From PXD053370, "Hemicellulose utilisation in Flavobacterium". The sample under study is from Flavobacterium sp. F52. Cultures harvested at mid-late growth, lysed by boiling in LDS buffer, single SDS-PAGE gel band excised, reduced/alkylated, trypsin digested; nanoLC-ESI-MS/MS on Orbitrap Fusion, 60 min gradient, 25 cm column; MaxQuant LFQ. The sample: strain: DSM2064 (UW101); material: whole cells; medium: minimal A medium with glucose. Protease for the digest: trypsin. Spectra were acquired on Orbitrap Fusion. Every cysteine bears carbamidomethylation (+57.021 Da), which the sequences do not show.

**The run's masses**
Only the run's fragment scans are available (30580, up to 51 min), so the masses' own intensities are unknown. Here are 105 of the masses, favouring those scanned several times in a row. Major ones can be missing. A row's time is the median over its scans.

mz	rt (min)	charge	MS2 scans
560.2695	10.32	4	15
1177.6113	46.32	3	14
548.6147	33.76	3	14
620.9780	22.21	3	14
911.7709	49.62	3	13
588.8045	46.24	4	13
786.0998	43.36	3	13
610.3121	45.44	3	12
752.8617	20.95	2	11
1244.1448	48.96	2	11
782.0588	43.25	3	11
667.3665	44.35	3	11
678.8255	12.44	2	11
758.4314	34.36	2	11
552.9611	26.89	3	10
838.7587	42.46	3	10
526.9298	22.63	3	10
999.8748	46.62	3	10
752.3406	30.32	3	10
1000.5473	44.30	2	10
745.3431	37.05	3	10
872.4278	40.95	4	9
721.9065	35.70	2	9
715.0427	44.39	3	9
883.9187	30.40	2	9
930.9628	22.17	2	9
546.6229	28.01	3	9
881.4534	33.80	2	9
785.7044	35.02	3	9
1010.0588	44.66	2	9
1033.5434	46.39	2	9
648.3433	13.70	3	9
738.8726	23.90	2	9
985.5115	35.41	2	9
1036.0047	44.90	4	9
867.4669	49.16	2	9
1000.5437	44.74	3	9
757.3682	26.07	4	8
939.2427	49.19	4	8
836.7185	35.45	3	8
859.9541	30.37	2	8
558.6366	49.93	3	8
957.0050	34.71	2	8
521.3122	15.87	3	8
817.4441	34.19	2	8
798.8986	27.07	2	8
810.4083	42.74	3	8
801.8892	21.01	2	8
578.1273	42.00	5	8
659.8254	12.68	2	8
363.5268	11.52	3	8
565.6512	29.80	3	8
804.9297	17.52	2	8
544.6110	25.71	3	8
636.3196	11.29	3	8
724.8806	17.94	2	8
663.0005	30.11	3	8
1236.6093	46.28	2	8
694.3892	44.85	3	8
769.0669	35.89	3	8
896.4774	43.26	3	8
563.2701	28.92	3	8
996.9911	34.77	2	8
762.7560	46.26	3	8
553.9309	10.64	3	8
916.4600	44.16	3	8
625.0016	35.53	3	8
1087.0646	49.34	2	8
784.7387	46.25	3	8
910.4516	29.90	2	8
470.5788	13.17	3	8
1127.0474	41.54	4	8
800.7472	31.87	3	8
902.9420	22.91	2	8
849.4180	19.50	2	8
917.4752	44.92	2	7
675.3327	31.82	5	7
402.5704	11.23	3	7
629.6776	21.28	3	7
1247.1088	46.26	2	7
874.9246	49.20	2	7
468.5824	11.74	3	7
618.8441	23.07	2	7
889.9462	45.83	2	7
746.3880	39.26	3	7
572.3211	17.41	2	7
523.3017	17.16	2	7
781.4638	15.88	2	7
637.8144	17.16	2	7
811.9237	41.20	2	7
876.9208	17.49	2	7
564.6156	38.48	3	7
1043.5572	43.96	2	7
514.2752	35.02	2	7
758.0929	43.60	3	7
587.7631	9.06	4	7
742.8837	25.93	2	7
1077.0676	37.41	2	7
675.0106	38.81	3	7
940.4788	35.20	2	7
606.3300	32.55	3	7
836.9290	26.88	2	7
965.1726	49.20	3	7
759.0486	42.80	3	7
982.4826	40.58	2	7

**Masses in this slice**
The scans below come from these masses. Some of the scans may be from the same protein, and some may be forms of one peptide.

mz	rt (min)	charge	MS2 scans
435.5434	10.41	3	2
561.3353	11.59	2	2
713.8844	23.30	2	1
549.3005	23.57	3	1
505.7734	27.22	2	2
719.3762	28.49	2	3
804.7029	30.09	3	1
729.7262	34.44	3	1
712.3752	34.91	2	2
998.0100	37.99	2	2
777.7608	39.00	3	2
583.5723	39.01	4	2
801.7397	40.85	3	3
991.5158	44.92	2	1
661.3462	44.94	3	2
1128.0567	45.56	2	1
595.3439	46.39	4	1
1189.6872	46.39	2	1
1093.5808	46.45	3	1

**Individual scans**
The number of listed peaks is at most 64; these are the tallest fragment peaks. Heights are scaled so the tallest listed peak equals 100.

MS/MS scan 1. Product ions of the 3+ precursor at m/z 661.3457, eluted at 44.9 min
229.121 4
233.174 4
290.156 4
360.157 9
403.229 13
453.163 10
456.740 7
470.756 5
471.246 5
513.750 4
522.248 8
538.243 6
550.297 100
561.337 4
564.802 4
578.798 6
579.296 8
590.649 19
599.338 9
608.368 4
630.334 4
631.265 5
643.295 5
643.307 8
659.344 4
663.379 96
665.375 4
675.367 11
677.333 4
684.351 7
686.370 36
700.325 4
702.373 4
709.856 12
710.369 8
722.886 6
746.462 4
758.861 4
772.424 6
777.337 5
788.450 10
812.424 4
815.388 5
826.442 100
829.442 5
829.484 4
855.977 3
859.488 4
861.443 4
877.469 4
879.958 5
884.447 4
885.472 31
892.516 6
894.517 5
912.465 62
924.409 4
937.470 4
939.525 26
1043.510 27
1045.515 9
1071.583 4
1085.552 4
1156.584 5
Best candidate: DIKLESPEMLYLFLDR
Estimated probability: 99%
Fragment annotation: 229.121: b2, 403.229: y3, 456.740: b8^2, 550.297: y4, 578.798: b10^2, 579.296: b10^2 13C, 599.338: b5, 663.379: y5, 686.370: b6, 826.442: y6, 877.469: y14^2, 912.465: b8, 939.525: y7, 1043.510: b9, 1156.584: b10

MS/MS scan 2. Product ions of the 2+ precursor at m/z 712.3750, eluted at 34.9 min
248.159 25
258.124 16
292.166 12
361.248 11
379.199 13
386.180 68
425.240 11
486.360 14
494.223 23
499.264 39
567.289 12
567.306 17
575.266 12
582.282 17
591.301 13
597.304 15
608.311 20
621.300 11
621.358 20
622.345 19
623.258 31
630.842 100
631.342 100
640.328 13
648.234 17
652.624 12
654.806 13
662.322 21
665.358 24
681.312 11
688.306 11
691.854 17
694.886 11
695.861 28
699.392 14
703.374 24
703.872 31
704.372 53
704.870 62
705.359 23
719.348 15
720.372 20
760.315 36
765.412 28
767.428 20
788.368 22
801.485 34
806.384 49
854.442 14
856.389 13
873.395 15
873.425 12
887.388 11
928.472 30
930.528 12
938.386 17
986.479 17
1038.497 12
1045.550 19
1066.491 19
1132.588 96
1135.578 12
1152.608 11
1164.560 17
Best candidate: YKSDEWELIIK
Estimated probability: 99%
Fragment annotation: 292.166: b2, 379.199: b3, 486.360: y4, 494.223: b4, 623.258: b5, 630.842: y10^2, 631.342: y10^2 13C, 703.374: precursor-H2O^2, 703.872: precursor-NH3^2, 704.372: precursor-NH3^2 13C, 704.870: precursor-NH3^2 13C2, 801.485: y6, 930.528: y7, 938.386: b7, 1045.550: y8, 1132.588: y9, 1164.560: b9

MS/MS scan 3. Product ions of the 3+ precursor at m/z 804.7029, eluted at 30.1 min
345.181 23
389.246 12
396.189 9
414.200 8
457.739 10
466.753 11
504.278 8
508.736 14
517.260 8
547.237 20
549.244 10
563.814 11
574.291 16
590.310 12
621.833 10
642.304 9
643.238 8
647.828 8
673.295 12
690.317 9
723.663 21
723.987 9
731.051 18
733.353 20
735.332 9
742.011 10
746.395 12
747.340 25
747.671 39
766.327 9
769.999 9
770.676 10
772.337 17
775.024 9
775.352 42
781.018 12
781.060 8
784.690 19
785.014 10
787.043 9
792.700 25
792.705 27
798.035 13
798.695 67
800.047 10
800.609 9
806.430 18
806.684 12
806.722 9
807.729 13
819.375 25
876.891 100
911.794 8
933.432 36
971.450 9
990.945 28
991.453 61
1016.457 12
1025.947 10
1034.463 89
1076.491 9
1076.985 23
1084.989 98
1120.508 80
Best candidate: ATATSDLDGDGNFNTWEIDNKK
Estimated probability: 99%
Fragment annotation: 345.181: b4, 389.246: y3, 414.200: b5-H2O, 457.739: y7-H2O^2, 466.753: y7^2, 504.278: y4, 517.260: y8^2, 547.237: b6, 549.244: internal-FNTW, 574.291: y9^2, 642.304: b7-H2O, 647.828: y10^2, 723.663: y19^3, 733.353: y12^2, 746.395: y6, 747.340: y20^3, 747.671: y20^3 13C, 775.352: b8, 781.018: y21^3, 798.695: precursor-H2O^3, 819.375: y14^2, 876.891: y15^2, 933.432: y16^2, 990.945: y17^2, 991.453: y17^2 13C, 1025.947: y18-NH3^2, 1034.463: y18^2, 1076.491: y19-NH3^2, 1084.989: y19^2, 1120.508: y20^2

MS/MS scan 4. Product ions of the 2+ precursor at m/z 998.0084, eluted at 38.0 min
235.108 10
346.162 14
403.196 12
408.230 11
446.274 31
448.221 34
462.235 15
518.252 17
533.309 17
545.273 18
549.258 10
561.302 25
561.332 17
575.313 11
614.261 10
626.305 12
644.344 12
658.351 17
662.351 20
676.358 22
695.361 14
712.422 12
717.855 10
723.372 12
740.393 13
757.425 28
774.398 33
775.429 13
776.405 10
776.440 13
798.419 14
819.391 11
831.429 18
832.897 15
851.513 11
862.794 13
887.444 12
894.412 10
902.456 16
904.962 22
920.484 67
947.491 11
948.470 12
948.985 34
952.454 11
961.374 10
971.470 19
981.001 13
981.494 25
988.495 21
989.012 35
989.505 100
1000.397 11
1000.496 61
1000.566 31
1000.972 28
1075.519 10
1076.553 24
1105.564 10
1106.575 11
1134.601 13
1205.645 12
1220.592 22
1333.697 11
Best candidate: VSFNLTLDNAPFTEGNKK
Estimated probability: 99%
Fragment annotation: 235.108: internal-SF, 446.274: y4, 448.221: b4, 462.235: internal-SFNL, 533.309: a5, 561.302: b5, 575.313: y5, 644.344: b6-H2O, 658.351: y6-H2O, 662.351: b6, 676.358: y6, 717.855: y13^2, 757.425: b7-H2O, 774.398: y14^2, 775.429: b7, 831.429: y15^2, 902.456: y8-H2O, 904.962: y16^2, 920.484: y8, 948.470: y17^2, 989.012: precursor-H2O^2, 989.505: precursor-NH3^2, 1105.564: y10, 1106.575: y10 13C, 1220.592: y11, 1333.697: y12

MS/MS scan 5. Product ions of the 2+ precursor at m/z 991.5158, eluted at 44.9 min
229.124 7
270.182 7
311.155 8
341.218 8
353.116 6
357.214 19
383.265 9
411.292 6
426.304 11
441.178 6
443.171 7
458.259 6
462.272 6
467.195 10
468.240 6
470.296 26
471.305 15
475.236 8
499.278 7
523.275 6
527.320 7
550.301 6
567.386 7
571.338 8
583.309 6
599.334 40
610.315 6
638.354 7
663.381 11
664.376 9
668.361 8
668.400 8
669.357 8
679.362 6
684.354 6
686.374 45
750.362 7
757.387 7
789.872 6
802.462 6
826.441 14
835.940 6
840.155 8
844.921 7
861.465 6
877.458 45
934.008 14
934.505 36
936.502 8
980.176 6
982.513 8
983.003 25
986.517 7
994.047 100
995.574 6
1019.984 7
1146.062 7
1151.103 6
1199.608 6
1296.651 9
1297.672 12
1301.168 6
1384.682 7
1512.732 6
Same neutral mass as scan 1, at another charge and at about the same time. The peaks in common include that scan's b5, b6, y4, y5, y6 and y14^2.
Best candidate: DIKLESPEMLYLFLDR
Estimated probability: 99%
Fragment annotation: 357.214: b3, 458.259: internal-KLES, 470.296: b4, 550.301: y4, 599.334: b5, 663.381: y5, 668.361: b6-H2O, 669.357: b6-NH3, 686.374: b6, 826.441: y6, 877.458: y14^2, 934.008: y15^2, 982.513: precursor-H2O^2, 983.003: precursor-NH3^2, 1199.608: y9, 1296.651: y10, 1512.732: y12

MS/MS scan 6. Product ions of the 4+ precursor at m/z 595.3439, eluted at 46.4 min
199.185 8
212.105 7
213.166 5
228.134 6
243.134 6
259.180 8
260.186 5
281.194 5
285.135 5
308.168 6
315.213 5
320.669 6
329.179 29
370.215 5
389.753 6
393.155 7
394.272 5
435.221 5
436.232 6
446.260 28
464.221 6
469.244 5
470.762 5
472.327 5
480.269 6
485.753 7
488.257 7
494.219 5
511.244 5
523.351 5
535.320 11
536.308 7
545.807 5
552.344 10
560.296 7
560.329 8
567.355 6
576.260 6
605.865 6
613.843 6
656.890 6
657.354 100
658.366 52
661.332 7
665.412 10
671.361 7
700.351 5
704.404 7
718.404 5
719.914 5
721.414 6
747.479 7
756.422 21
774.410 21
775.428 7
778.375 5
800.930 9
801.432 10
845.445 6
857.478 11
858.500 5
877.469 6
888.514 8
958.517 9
Best candidate: VLEPLIIFIRDEIAVPNIGEK
Estimated probability: 90%
Fragment annotation: 320.669: y6-NH3^2, 329.179: y6^2, 446.260: y4, 552.344: b5, 560.296: y5, 657.354: y6, 665.412: b6, 718.404: y13-H2O^2, 719.914: b12^2, 756.422: y7, 800.930: y14^2, 801.432: y14^2 13C, 857.478: y15^2

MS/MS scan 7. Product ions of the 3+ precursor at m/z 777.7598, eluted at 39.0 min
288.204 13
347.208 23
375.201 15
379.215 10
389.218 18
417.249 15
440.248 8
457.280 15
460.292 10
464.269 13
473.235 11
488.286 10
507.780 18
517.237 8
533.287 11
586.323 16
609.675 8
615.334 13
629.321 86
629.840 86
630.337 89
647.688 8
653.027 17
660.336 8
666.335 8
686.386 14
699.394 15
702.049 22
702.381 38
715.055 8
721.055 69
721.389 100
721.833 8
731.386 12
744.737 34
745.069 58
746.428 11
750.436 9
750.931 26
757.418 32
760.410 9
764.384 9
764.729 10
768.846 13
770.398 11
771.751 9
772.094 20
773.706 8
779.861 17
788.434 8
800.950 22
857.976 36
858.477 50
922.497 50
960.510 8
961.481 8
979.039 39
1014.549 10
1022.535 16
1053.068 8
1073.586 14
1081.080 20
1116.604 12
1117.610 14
Best candidate: VAGFLENTKIPFSGIKPDEIR
Estimated probability: 99%
Fragment annotation: 288.204: y2, 347.208: a4, 375.201: b4, 379.215: y6^2, 389.218: internal-AGFL, 417.249: y3, 460.292: a5, 464.269: y8^2, 473.235: internal-ENTK, 488.286: b5, 507.780: y9^2, 629.321: y5, 629.840: y11^2, 630.337: y11^2 13C, 686.386: y12^2, 702.049: y18^3, 702.381: y18^3 13C, 721.055: y19^3, 721.389: y19^3 13C, 731.386: b7, 744.737: y20^3, 745.069: y20^3 13C, 750.436: y13^2, 757.418: y6, 771.751: precursor-H2O^3, 772.094: precursor-NH3^3, 800.950: y14^2, 857.976: y15^2, 858.477: y15^2 13C, 922.497: y16^2, 960.510: b9, 979.039: y17^2, 1014.549: y9, 1022.535: b19^2, 1073.586: b10, 1081.080: y19^2, 1116.604: y20^2

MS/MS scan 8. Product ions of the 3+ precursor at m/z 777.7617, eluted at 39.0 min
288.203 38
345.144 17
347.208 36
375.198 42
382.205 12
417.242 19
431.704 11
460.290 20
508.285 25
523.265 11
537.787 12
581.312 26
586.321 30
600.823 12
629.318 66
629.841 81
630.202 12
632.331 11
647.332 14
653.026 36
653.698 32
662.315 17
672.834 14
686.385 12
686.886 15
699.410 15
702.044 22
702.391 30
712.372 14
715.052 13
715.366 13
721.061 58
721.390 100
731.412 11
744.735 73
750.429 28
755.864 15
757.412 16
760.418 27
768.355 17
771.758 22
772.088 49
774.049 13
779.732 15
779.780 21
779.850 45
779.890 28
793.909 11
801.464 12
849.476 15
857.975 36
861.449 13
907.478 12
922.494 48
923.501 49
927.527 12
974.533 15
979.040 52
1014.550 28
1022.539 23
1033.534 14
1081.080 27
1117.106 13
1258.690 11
The same precursor as scan 7 and at about the same time. The peaks in common include that scan's y13^2, y15^2, y16^2, y17^2, y18^3, y19^2, y19^3 and y20^3.
Best candidate: VAGFLENTKIPFSGIKPDEIR
Estimated probability: 99%
Fragment annotation: 288.203: y2, 347.208: a4, 375.198: b4, 417.242: y3, 581.312: y10^2, 629.318: y5, 629.841: y11^2, 686.385: y12^2, 686.886: y12^2 13C, 702.044: y18^3, 721.061: y19^3, 721.390: y19^3 13C, 744.735: y20^3, 750.429: y13^2, 757.412: y6, 771.758: precursor-H2O^3, 772.088: precursor-NH3^3, 849.476: y15-NH3^2, 857.975: y15^2, 922.494: y16^2, 927.527: y8, 979.040: y17^2, 1014.550: y9, 1022.539: b19^2, 1081.080: y19^2, 1258.690: y11

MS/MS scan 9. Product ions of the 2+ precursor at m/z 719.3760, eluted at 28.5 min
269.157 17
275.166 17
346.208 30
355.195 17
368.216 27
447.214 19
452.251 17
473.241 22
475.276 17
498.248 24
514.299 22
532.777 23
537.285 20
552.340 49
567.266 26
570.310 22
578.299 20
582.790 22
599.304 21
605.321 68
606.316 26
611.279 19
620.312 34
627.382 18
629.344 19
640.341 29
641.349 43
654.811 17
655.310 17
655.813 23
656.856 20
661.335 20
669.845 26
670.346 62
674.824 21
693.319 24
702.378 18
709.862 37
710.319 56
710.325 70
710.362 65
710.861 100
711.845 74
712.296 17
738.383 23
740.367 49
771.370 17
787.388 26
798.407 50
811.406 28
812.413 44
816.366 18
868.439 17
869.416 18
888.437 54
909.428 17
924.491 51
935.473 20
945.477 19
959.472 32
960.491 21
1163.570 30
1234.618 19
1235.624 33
Best candidate: VEALRNDFFAAGK
Estimated probability: 99%
Fragment annotation: 346.208: y4, 473.241: b8^2, 605.321: y11^2, 640.341: y6, 661.335: y12-NH3^2, 669.845: y12^2, 710.362: precursor-H2O^2, 710.861: precursor-NH3^2, 798.407: b7, 869.416: y8, 945.477: b8, 1163.570: b10, 1234.618: b11

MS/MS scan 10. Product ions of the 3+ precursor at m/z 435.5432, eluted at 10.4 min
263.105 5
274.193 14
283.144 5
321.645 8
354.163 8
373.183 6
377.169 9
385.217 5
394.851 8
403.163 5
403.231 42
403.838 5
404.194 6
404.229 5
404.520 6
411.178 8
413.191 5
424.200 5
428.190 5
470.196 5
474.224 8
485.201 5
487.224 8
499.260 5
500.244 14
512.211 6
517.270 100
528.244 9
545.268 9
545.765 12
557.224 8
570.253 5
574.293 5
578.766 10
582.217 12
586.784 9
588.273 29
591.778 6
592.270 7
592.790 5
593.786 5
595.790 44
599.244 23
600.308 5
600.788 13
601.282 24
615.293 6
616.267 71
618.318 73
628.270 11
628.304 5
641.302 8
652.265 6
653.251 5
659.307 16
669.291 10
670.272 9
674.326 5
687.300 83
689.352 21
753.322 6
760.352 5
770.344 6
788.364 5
Best candidate: NTRDEATNEVR
Estimated probability: 99%
Fragment annotation: 274.193: y2, 373.183: internal-TRD, 385.217: y3-H2O, 403.231: y3, 470.196: b4-NH3, 487.224: b4, 499.260: y4-H2O, 500.244: y4-NH3, 517.270: y4, 545.268: y9^2, 545.765: y9^2 13C, 586.784: y10-H2O^2, 588.273: a5, 595.790: y10^2, 599.244: b5-NH3, 600.308: y5-H2O, 601.282: y5-NH3, 616.267: b5, 618.318: y5, 659.307: a6, 669.291: b6-H2O, 670.272: b6-NH3, 687.300: b6, 689.352: y6, 760.352: a7, 770.344: b7-H2O, 788.364: b7

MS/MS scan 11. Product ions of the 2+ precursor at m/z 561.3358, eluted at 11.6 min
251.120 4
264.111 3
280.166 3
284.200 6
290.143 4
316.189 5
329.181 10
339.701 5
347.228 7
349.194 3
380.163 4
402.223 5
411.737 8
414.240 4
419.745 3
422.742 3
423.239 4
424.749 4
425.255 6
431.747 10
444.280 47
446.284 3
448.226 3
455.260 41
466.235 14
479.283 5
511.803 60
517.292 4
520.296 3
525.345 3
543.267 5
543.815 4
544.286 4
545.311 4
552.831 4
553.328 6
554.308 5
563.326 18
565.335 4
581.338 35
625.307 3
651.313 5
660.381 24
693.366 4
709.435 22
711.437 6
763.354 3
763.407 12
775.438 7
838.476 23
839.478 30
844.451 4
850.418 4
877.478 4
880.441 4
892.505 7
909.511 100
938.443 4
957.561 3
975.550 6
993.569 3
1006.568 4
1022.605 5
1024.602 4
Best candidate: VLAEKHPSIK
Estimated probability: 99%
Fragment annotation: 284.200: b3, 329.181: internal-AEK, 339.701: b6^2, 347.228: y3, 419.745: y7^2, 422.742: b8-H2O^2, 431.747: b8^2, 444.280: y4, 455.260: y8^2, 479.283: b9-H2O^2, 511.803: y9^2, 552.831: precursor-NH3^2, 563.326: y5-H2O, 581.338: y5, 660.381: b6-H2O, 709.435: y6, 775.438: b7, 838.476: y7, 909.511: y8, 957.561: b9-H2O, 975.550: b9, 1022.605: y9

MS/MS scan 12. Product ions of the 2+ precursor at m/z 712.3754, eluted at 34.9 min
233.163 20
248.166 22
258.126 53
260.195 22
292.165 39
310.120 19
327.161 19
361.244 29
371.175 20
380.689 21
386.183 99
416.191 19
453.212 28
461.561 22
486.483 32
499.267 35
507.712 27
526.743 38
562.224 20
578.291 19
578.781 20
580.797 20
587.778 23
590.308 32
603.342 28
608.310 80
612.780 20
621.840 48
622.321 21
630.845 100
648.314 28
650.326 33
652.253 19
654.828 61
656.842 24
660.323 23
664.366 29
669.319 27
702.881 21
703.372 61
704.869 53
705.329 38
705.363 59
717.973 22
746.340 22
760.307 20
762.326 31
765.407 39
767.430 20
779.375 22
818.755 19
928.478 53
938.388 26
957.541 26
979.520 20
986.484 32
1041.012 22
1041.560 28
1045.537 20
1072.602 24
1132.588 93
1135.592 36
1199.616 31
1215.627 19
The same precursor as scan 2 and at about the same time. The peaks in common include scan 2's b2, b7, y9 and y10^2.
Best candidate: YKSDEWELIIK
Estimated probability: 99%
Fragment annotation: 260.195: y2, 292.165: b2, 621.840: y10-H2O^2, 630.845: y10^2, 703.372: precursor-H2O^2, 938.388: b7, 1132.588: y9

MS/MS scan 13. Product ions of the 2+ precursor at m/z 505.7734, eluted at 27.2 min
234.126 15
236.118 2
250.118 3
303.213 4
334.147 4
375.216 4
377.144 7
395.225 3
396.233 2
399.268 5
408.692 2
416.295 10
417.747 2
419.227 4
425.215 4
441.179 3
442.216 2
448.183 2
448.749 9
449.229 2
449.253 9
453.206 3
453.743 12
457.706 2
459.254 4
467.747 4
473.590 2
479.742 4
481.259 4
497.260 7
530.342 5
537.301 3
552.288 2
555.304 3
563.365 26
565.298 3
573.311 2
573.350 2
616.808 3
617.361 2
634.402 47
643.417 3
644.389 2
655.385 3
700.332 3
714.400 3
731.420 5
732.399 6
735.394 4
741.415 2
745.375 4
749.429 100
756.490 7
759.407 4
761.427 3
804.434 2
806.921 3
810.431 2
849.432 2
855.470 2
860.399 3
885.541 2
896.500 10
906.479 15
Best candidate: NFDAFLKR
Estimated probability: 99%
Fragment annotation: 234.126: a2, 303.213: y2, 375.216: y6^2, 377.144: b3, 399.268: y3-NH3, 416.295: y3, 448.183: b4, 448.749: y7^2, 449.253: y7^2 13C, 497.260: precursor-NH3^2, 563.365: y4, 634.402: y5, 731.420: y6-H2O, 732.399: y6-NH3, 749.429: y6, 896.500: y7

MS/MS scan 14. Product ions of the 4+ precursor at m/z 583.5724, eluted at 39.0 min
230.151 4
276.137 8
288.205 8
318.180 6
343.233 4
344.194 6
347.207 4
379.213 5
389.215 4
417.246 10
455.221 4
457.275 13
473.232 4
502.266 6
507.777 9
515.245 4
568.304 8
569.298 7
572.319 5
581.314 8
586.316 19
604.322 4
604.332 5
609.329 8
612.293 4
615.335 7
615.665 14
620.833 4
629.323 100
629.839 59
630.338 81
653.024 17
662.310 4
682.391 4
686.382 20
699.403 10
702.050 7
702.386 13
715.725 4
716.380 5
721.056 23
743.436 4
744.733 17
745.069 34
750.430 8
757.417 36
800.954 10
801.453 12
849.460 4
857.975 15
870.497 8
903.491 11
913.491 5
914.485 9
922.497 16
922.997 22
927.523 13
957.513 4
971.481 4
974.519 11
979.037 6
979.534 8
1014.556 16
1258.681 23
The same neutral mass as scan 8, at another charge and at about the same time. The peaks in common include scan 8's y12^2, y13^2, y15^2, y16^2, y17^2, y18^3, y19^3 and y20^3.
Best candidate: VAGFLENTKIPFSGIKPDEIR
Estimated probability: 99%
Fragment annotation: 230.151: internal-TK, 288.205: y2, 318.180: internal-GFL, 343.233: internal-TKI, 344.194: internal-NTK, 379.213: y6^2, 389.215: internal-AGFL, 417.246: y3, 457.275: internal-NTKI, 473.232: internal-ENTK, 502.266: internal-PFSGI, 507.777: y9^2, 515.245: y4-NH3, 572.319: y15^3, 581.314: y10^2, 612.293: y5-NH3, 615.335: y16^3, 615.665: y16^3 13C, 620.833: y11-H2O^2, 629.323: y5, 629.839: y11^2, 630.338: y11^2 13C, 653.024: y17^3, 686.382: y12^2, 702.050: y18^3, 702.386: y18^3 13C, 721.056: y19^3, 744.733: y20^3, 745.069: y20^3 13C, 750.430: y13^2, 757.417: y6, 800.954: y14^2, 801.453: y14^2 13C, 849.460: y15-NH3^2, 857.975: y15^2, 870.497: y7, 913.491: y16-H2O^2, 922.497: y16^2, 922.997: y16^2 13C, 927.523: y8, 979.037: y17^2, 979.534: y17^2 13C, 1014.556: y9, 1258.681: y11

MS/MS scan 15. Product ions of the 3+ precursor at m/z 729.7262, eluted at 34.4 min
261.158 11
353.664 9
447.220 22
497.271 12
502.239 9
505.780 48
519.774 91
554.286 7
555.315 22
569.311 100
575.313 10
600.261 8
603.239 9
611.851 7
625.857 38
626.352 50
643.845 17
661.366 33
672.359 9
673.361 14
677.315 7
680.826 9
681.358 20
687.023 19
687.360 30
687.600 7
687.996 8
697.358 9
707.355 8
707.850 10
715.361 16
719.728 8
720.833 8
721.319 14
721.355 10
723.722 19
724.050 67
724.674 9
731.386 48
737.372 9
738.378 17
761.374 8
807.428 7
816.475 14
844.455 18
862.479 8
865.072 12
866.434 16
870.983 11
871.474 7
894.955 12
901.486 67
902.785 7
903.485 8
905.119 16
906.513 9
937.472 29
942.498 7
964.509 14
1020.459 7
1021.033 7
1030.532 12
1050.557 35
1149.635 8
Best candidate: RFELANIGHVIAQYKGENK
Estimated probability: 99%
Fragment annotation: 261.158: y2, 447.220: y4, 519.774: b9^2, 569.311: b10^2, 575.313: y5, 625.857: b11^2, 626.352: b11^2 13C, 643.845: y11^2, 661.366: b12^2, 672.359: y12^2, 721.355: y6-NH3, 723.722: precursor-H2O^3, 724.050: precursor-NH3^3, 731.386: b6, 738.378: y6, 816.475: a7, 844.455: b7, 862.479: b15-NH3^2, 866.434: y7, 870.983: b15^2, 901.486: b8, 937.472: y8, 942.498: y17^2, 1021.033: b18^2, 1050.557: y9, 1149.635: y10

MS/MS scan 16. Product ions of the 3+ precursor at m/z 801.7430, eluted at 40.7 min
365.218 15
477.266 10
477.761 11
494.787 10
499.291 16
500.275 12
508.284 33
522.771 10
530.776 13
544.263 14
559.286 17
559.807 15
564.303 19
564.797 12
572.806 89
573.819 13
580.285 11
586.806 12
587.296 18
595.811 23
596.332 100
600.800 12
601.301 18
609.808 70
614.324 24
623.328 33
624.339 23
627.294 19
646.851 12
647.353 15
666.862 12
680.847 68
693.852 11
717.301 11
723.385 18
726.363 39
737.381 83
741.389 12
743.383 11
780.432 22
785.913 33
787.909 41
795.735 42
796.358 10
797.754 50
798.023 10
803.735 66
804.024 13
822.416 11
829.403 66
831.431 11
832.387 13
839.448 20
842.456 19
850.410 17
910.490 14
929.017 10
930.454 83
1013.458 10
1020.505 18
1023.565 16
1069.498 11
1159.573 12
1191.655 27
Best candidate: KRFPNVSSVETDLTSTFEAFK
Estimated probability: 90%
Fragment annotation: 365.218: y3, 508.284: b9^2, 564.303: b10-NH3^2, 572.806: b10^2, 614.324: b11-H2O^2, 623.328: b11^2, 680.847: b12^2, 737.381: b13^2, 787.909: b14^2, 795.735: precursor-H2O^3, 822.416: b15-H2O^2, 829.403: y7, 831.431: b15^2, 930.454: y8

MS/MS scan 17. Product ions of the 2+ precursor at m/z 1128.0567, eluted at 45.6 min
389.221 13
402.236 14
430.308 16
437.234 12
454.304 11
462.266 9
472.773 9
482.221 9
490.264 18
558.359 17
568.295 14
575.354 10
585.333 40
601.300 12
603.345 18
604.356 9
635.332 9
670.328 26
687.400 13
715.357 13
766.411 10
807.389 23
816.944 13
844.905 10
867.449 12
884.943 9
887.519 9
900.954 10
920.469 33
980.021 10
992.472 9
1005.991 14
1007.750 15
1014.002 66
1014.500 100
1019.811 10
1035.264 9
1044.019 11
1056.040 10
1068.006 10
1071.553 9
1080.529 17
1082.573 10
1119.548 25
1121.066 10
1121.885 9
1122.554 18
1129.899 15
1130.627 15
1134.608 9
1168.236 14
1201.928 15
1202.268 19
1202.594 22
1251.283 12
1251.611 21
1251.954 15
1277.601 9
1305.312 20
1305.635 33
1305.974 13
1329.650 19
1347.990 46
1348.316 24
Best candidate: DIPELFNYETILHNSFFR
Estimated probability: 99%
Fragment annotation: 568.295: b5, 601.300: internal-PELFN, 670.328: y5, 715.357: b6, 807.389: y6, 900.954: y14^2, 920.469: y7, 992.472: b8, 1014.002: y16^2, 1014.500: y16^2 13C, 1119.548: precursor-NH3^2, 1134.608: y9

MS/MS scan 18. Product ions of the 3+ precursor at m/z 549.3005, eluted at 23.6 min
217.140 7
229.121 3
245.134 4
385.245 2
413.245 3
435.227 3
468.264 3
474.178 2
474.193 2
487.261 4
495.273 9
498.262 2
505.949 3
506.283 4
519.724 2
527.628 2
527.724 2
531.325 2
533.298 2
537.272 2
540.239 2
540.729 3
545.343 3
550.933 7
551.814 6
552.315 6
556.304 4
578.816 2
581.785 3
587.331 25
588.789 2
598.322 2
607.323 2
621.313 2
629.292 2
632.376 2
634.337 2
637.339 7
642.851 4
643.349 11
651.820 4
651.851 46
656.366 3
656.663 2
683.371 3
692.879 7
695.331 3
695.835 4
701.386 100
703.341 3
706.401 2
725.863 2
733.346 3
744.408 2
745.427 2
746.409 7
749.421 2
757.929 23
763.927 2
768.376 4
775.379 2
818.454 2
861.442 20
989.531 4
Best candidate: MIVEALKDNSELRK
Estimated probability: 99%
Fragment annotation: 217.140: a2, 245.134: b2, 495.273: y8^2, 545.343: y4, 551.814: y9^2, 552.315: y9^2 13C, 578.816: y10-NH3^2, 587.331: y10^2, 632.376: y5, 642.851: y11-H2O^2, 643.349: y11-NH3^2, 651.851: y11^2, 692.879: y12-NH3^2, 701.386: y12^2, 746.409: y6, 749.421: y13-NH3^2, 757.929: y13^2, 861.442: y7, 989.531: y8

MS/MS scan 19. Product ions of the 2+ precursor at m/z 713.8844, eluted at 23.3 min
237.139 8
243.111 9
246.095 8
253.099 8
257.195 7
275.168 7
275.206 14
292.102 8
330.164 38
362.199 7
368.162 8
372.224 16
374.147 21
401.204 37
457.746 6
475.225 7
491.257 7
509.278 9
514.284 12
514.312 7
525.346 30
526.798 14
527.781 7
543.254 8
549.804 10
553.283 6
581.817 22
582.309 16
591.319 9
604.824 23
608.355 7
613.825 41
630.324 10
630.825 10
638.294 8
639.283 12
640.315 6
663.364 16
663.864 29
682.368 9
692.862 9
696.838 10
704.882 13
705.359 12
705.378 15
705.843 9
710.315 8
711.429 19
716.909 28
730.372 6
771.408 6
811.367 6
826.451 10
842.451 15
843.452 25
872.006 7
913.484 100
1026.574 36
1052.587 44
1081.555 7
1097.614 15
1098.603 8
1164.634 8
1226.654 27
Best candidate: TVEAISDWHIKK
Estimated probability: 99%
Fragment annotation: 257.195: y2-H2O, 275.206: y2, 330.164: b3, 401.204: b4, 514.284: b5, 525.346: y4, 604.824: y10-H2O^2, 613.825: y10^2, 663.364: y11^2, 704.882: precursor-H2O^2, 705.378: precursor-NH3^2, 711.429: y5, 826.451: y6, 913.484: y7, 1026.574: y8, 1097.614: y9, 1226.654: y10
Another precursor seems to contribute: MNQPLAYVHPGAK (2+, m/z 713.37): 275.168: y3, 372.224: y4, 374.147: b3, 509.278: y5, 771.408: y7, 842.451: y8, 1052.587: y10

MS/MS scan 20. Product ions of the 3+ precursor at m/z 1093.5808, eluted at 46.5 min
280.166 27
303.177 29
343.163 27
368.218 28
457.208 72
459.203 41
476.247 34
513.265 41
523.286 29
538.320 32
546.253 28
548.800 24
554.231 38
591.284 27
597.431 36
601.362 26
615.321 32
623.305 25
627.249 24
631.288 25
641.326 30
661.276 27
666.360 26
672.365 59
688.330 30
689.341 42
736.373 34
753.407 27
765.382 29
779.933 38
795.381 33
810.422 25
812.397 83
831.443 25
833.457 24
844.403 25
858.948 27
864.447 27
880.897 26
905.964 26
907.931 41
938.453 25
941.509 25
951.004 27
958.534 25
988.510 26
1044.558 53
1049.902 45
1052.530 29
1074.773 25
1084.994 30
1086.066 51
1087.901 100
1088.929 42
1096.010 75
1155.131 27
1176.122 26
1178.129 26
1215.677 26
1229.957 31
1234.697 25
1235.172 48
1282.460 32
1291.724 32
Best candidate: MPVENQIINSGLILALDDIRDPGNLGTIMR
Estimated probability: 60%
Fragment annotation: 457.208: b4, 554.231: b5-NH3, 615.321: y11^2, 795.381: b7-NH3, 812.397: b7, 1049.902: y29^3, 1087.901: precursor-NH3^3

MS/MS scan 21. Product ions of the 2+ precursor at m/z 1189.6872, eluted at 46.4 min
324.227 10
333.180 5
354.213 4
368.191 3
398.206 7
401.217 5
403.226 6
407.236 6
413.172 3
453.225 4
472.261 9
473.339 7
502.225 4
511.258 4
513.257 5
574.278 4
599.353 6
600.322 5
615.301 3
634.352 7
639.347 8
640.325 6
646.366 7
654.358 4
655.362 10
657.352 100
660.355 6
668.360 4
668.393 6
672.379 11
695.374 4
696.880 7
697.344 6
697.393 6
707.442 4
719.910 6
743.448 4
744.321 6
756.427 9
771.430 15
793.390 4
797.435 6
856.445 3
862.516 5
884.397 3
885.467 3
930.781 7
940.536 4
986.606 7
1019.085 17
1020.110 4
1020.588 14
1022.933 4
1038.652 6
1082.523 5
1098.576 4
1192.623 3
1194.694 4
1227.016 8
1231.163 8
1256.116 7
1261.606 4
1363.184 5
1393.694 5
Same neutral mass as scan 6, at another charge and at about the same time. The peaks in common include that scan's b12^2, y6 and y7.
Best candidate: VLEPLIIFIRDEIAVPNIGEK
Estimated probability: 90%
Fragment annotation: 324.227: internal-PLI, 333.180: y3, 639.347: y6-H2O, 640.325: y6-NH3, 657.352: y6, 719.910: b12^2, 756.427: y7, 940.536: y9, 1019.085: y18^2, 1038.652: b9

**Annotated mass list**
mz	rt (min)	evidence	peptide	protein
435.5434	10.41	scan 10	NTRDEATNEVR	-
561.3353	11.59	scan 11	VLAEKHPSIK	-
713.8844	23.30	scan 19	TVEAISDWHIKK	-
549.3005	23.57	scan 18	MIVEALKDNSELRK	-
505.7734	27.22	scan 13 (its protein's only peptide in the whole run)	NFDAFLKR	Penicillin-binding protein 4 (A0AAC9CZ75) (rests on one peptide)
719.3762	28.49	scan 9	VEALRNDFFAAGK	-
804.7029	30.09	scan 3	ATATSDLDGDGNFNTWEIDNKK	-
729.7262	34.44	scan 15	RFELANIGHVIAQYKGENK	-
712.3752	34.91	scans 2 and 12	YKSDEWELIIK	-
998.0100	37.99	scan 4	VSFNLTLDNAPFTEGNKK	-
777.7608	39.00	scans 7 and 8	VAGFLENTKIPFSGIKPDEIR	-
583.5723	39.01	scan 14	VAGFLENTKIPFSGIKPDEIR	-
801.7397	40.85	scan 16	KRFPNVSSVETDLTSTFEAFK	-
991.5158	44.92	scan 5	DIKLESPEMLYLFLDR	-
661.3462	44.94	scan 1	DIKLESPEMLYLFLDR	-
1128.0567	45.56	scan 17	DIPELFNYETILHNSFFR	-
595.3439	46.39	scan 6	VLEPLIIFIRDEIAVPNIGEK	-
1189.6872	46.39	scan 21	VLEPLIIFIRDEIAVPNIGEK	-
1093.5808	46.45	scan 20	MPVENQIINSGLILALDDIRDPGNLGTIMR (uncertain)	-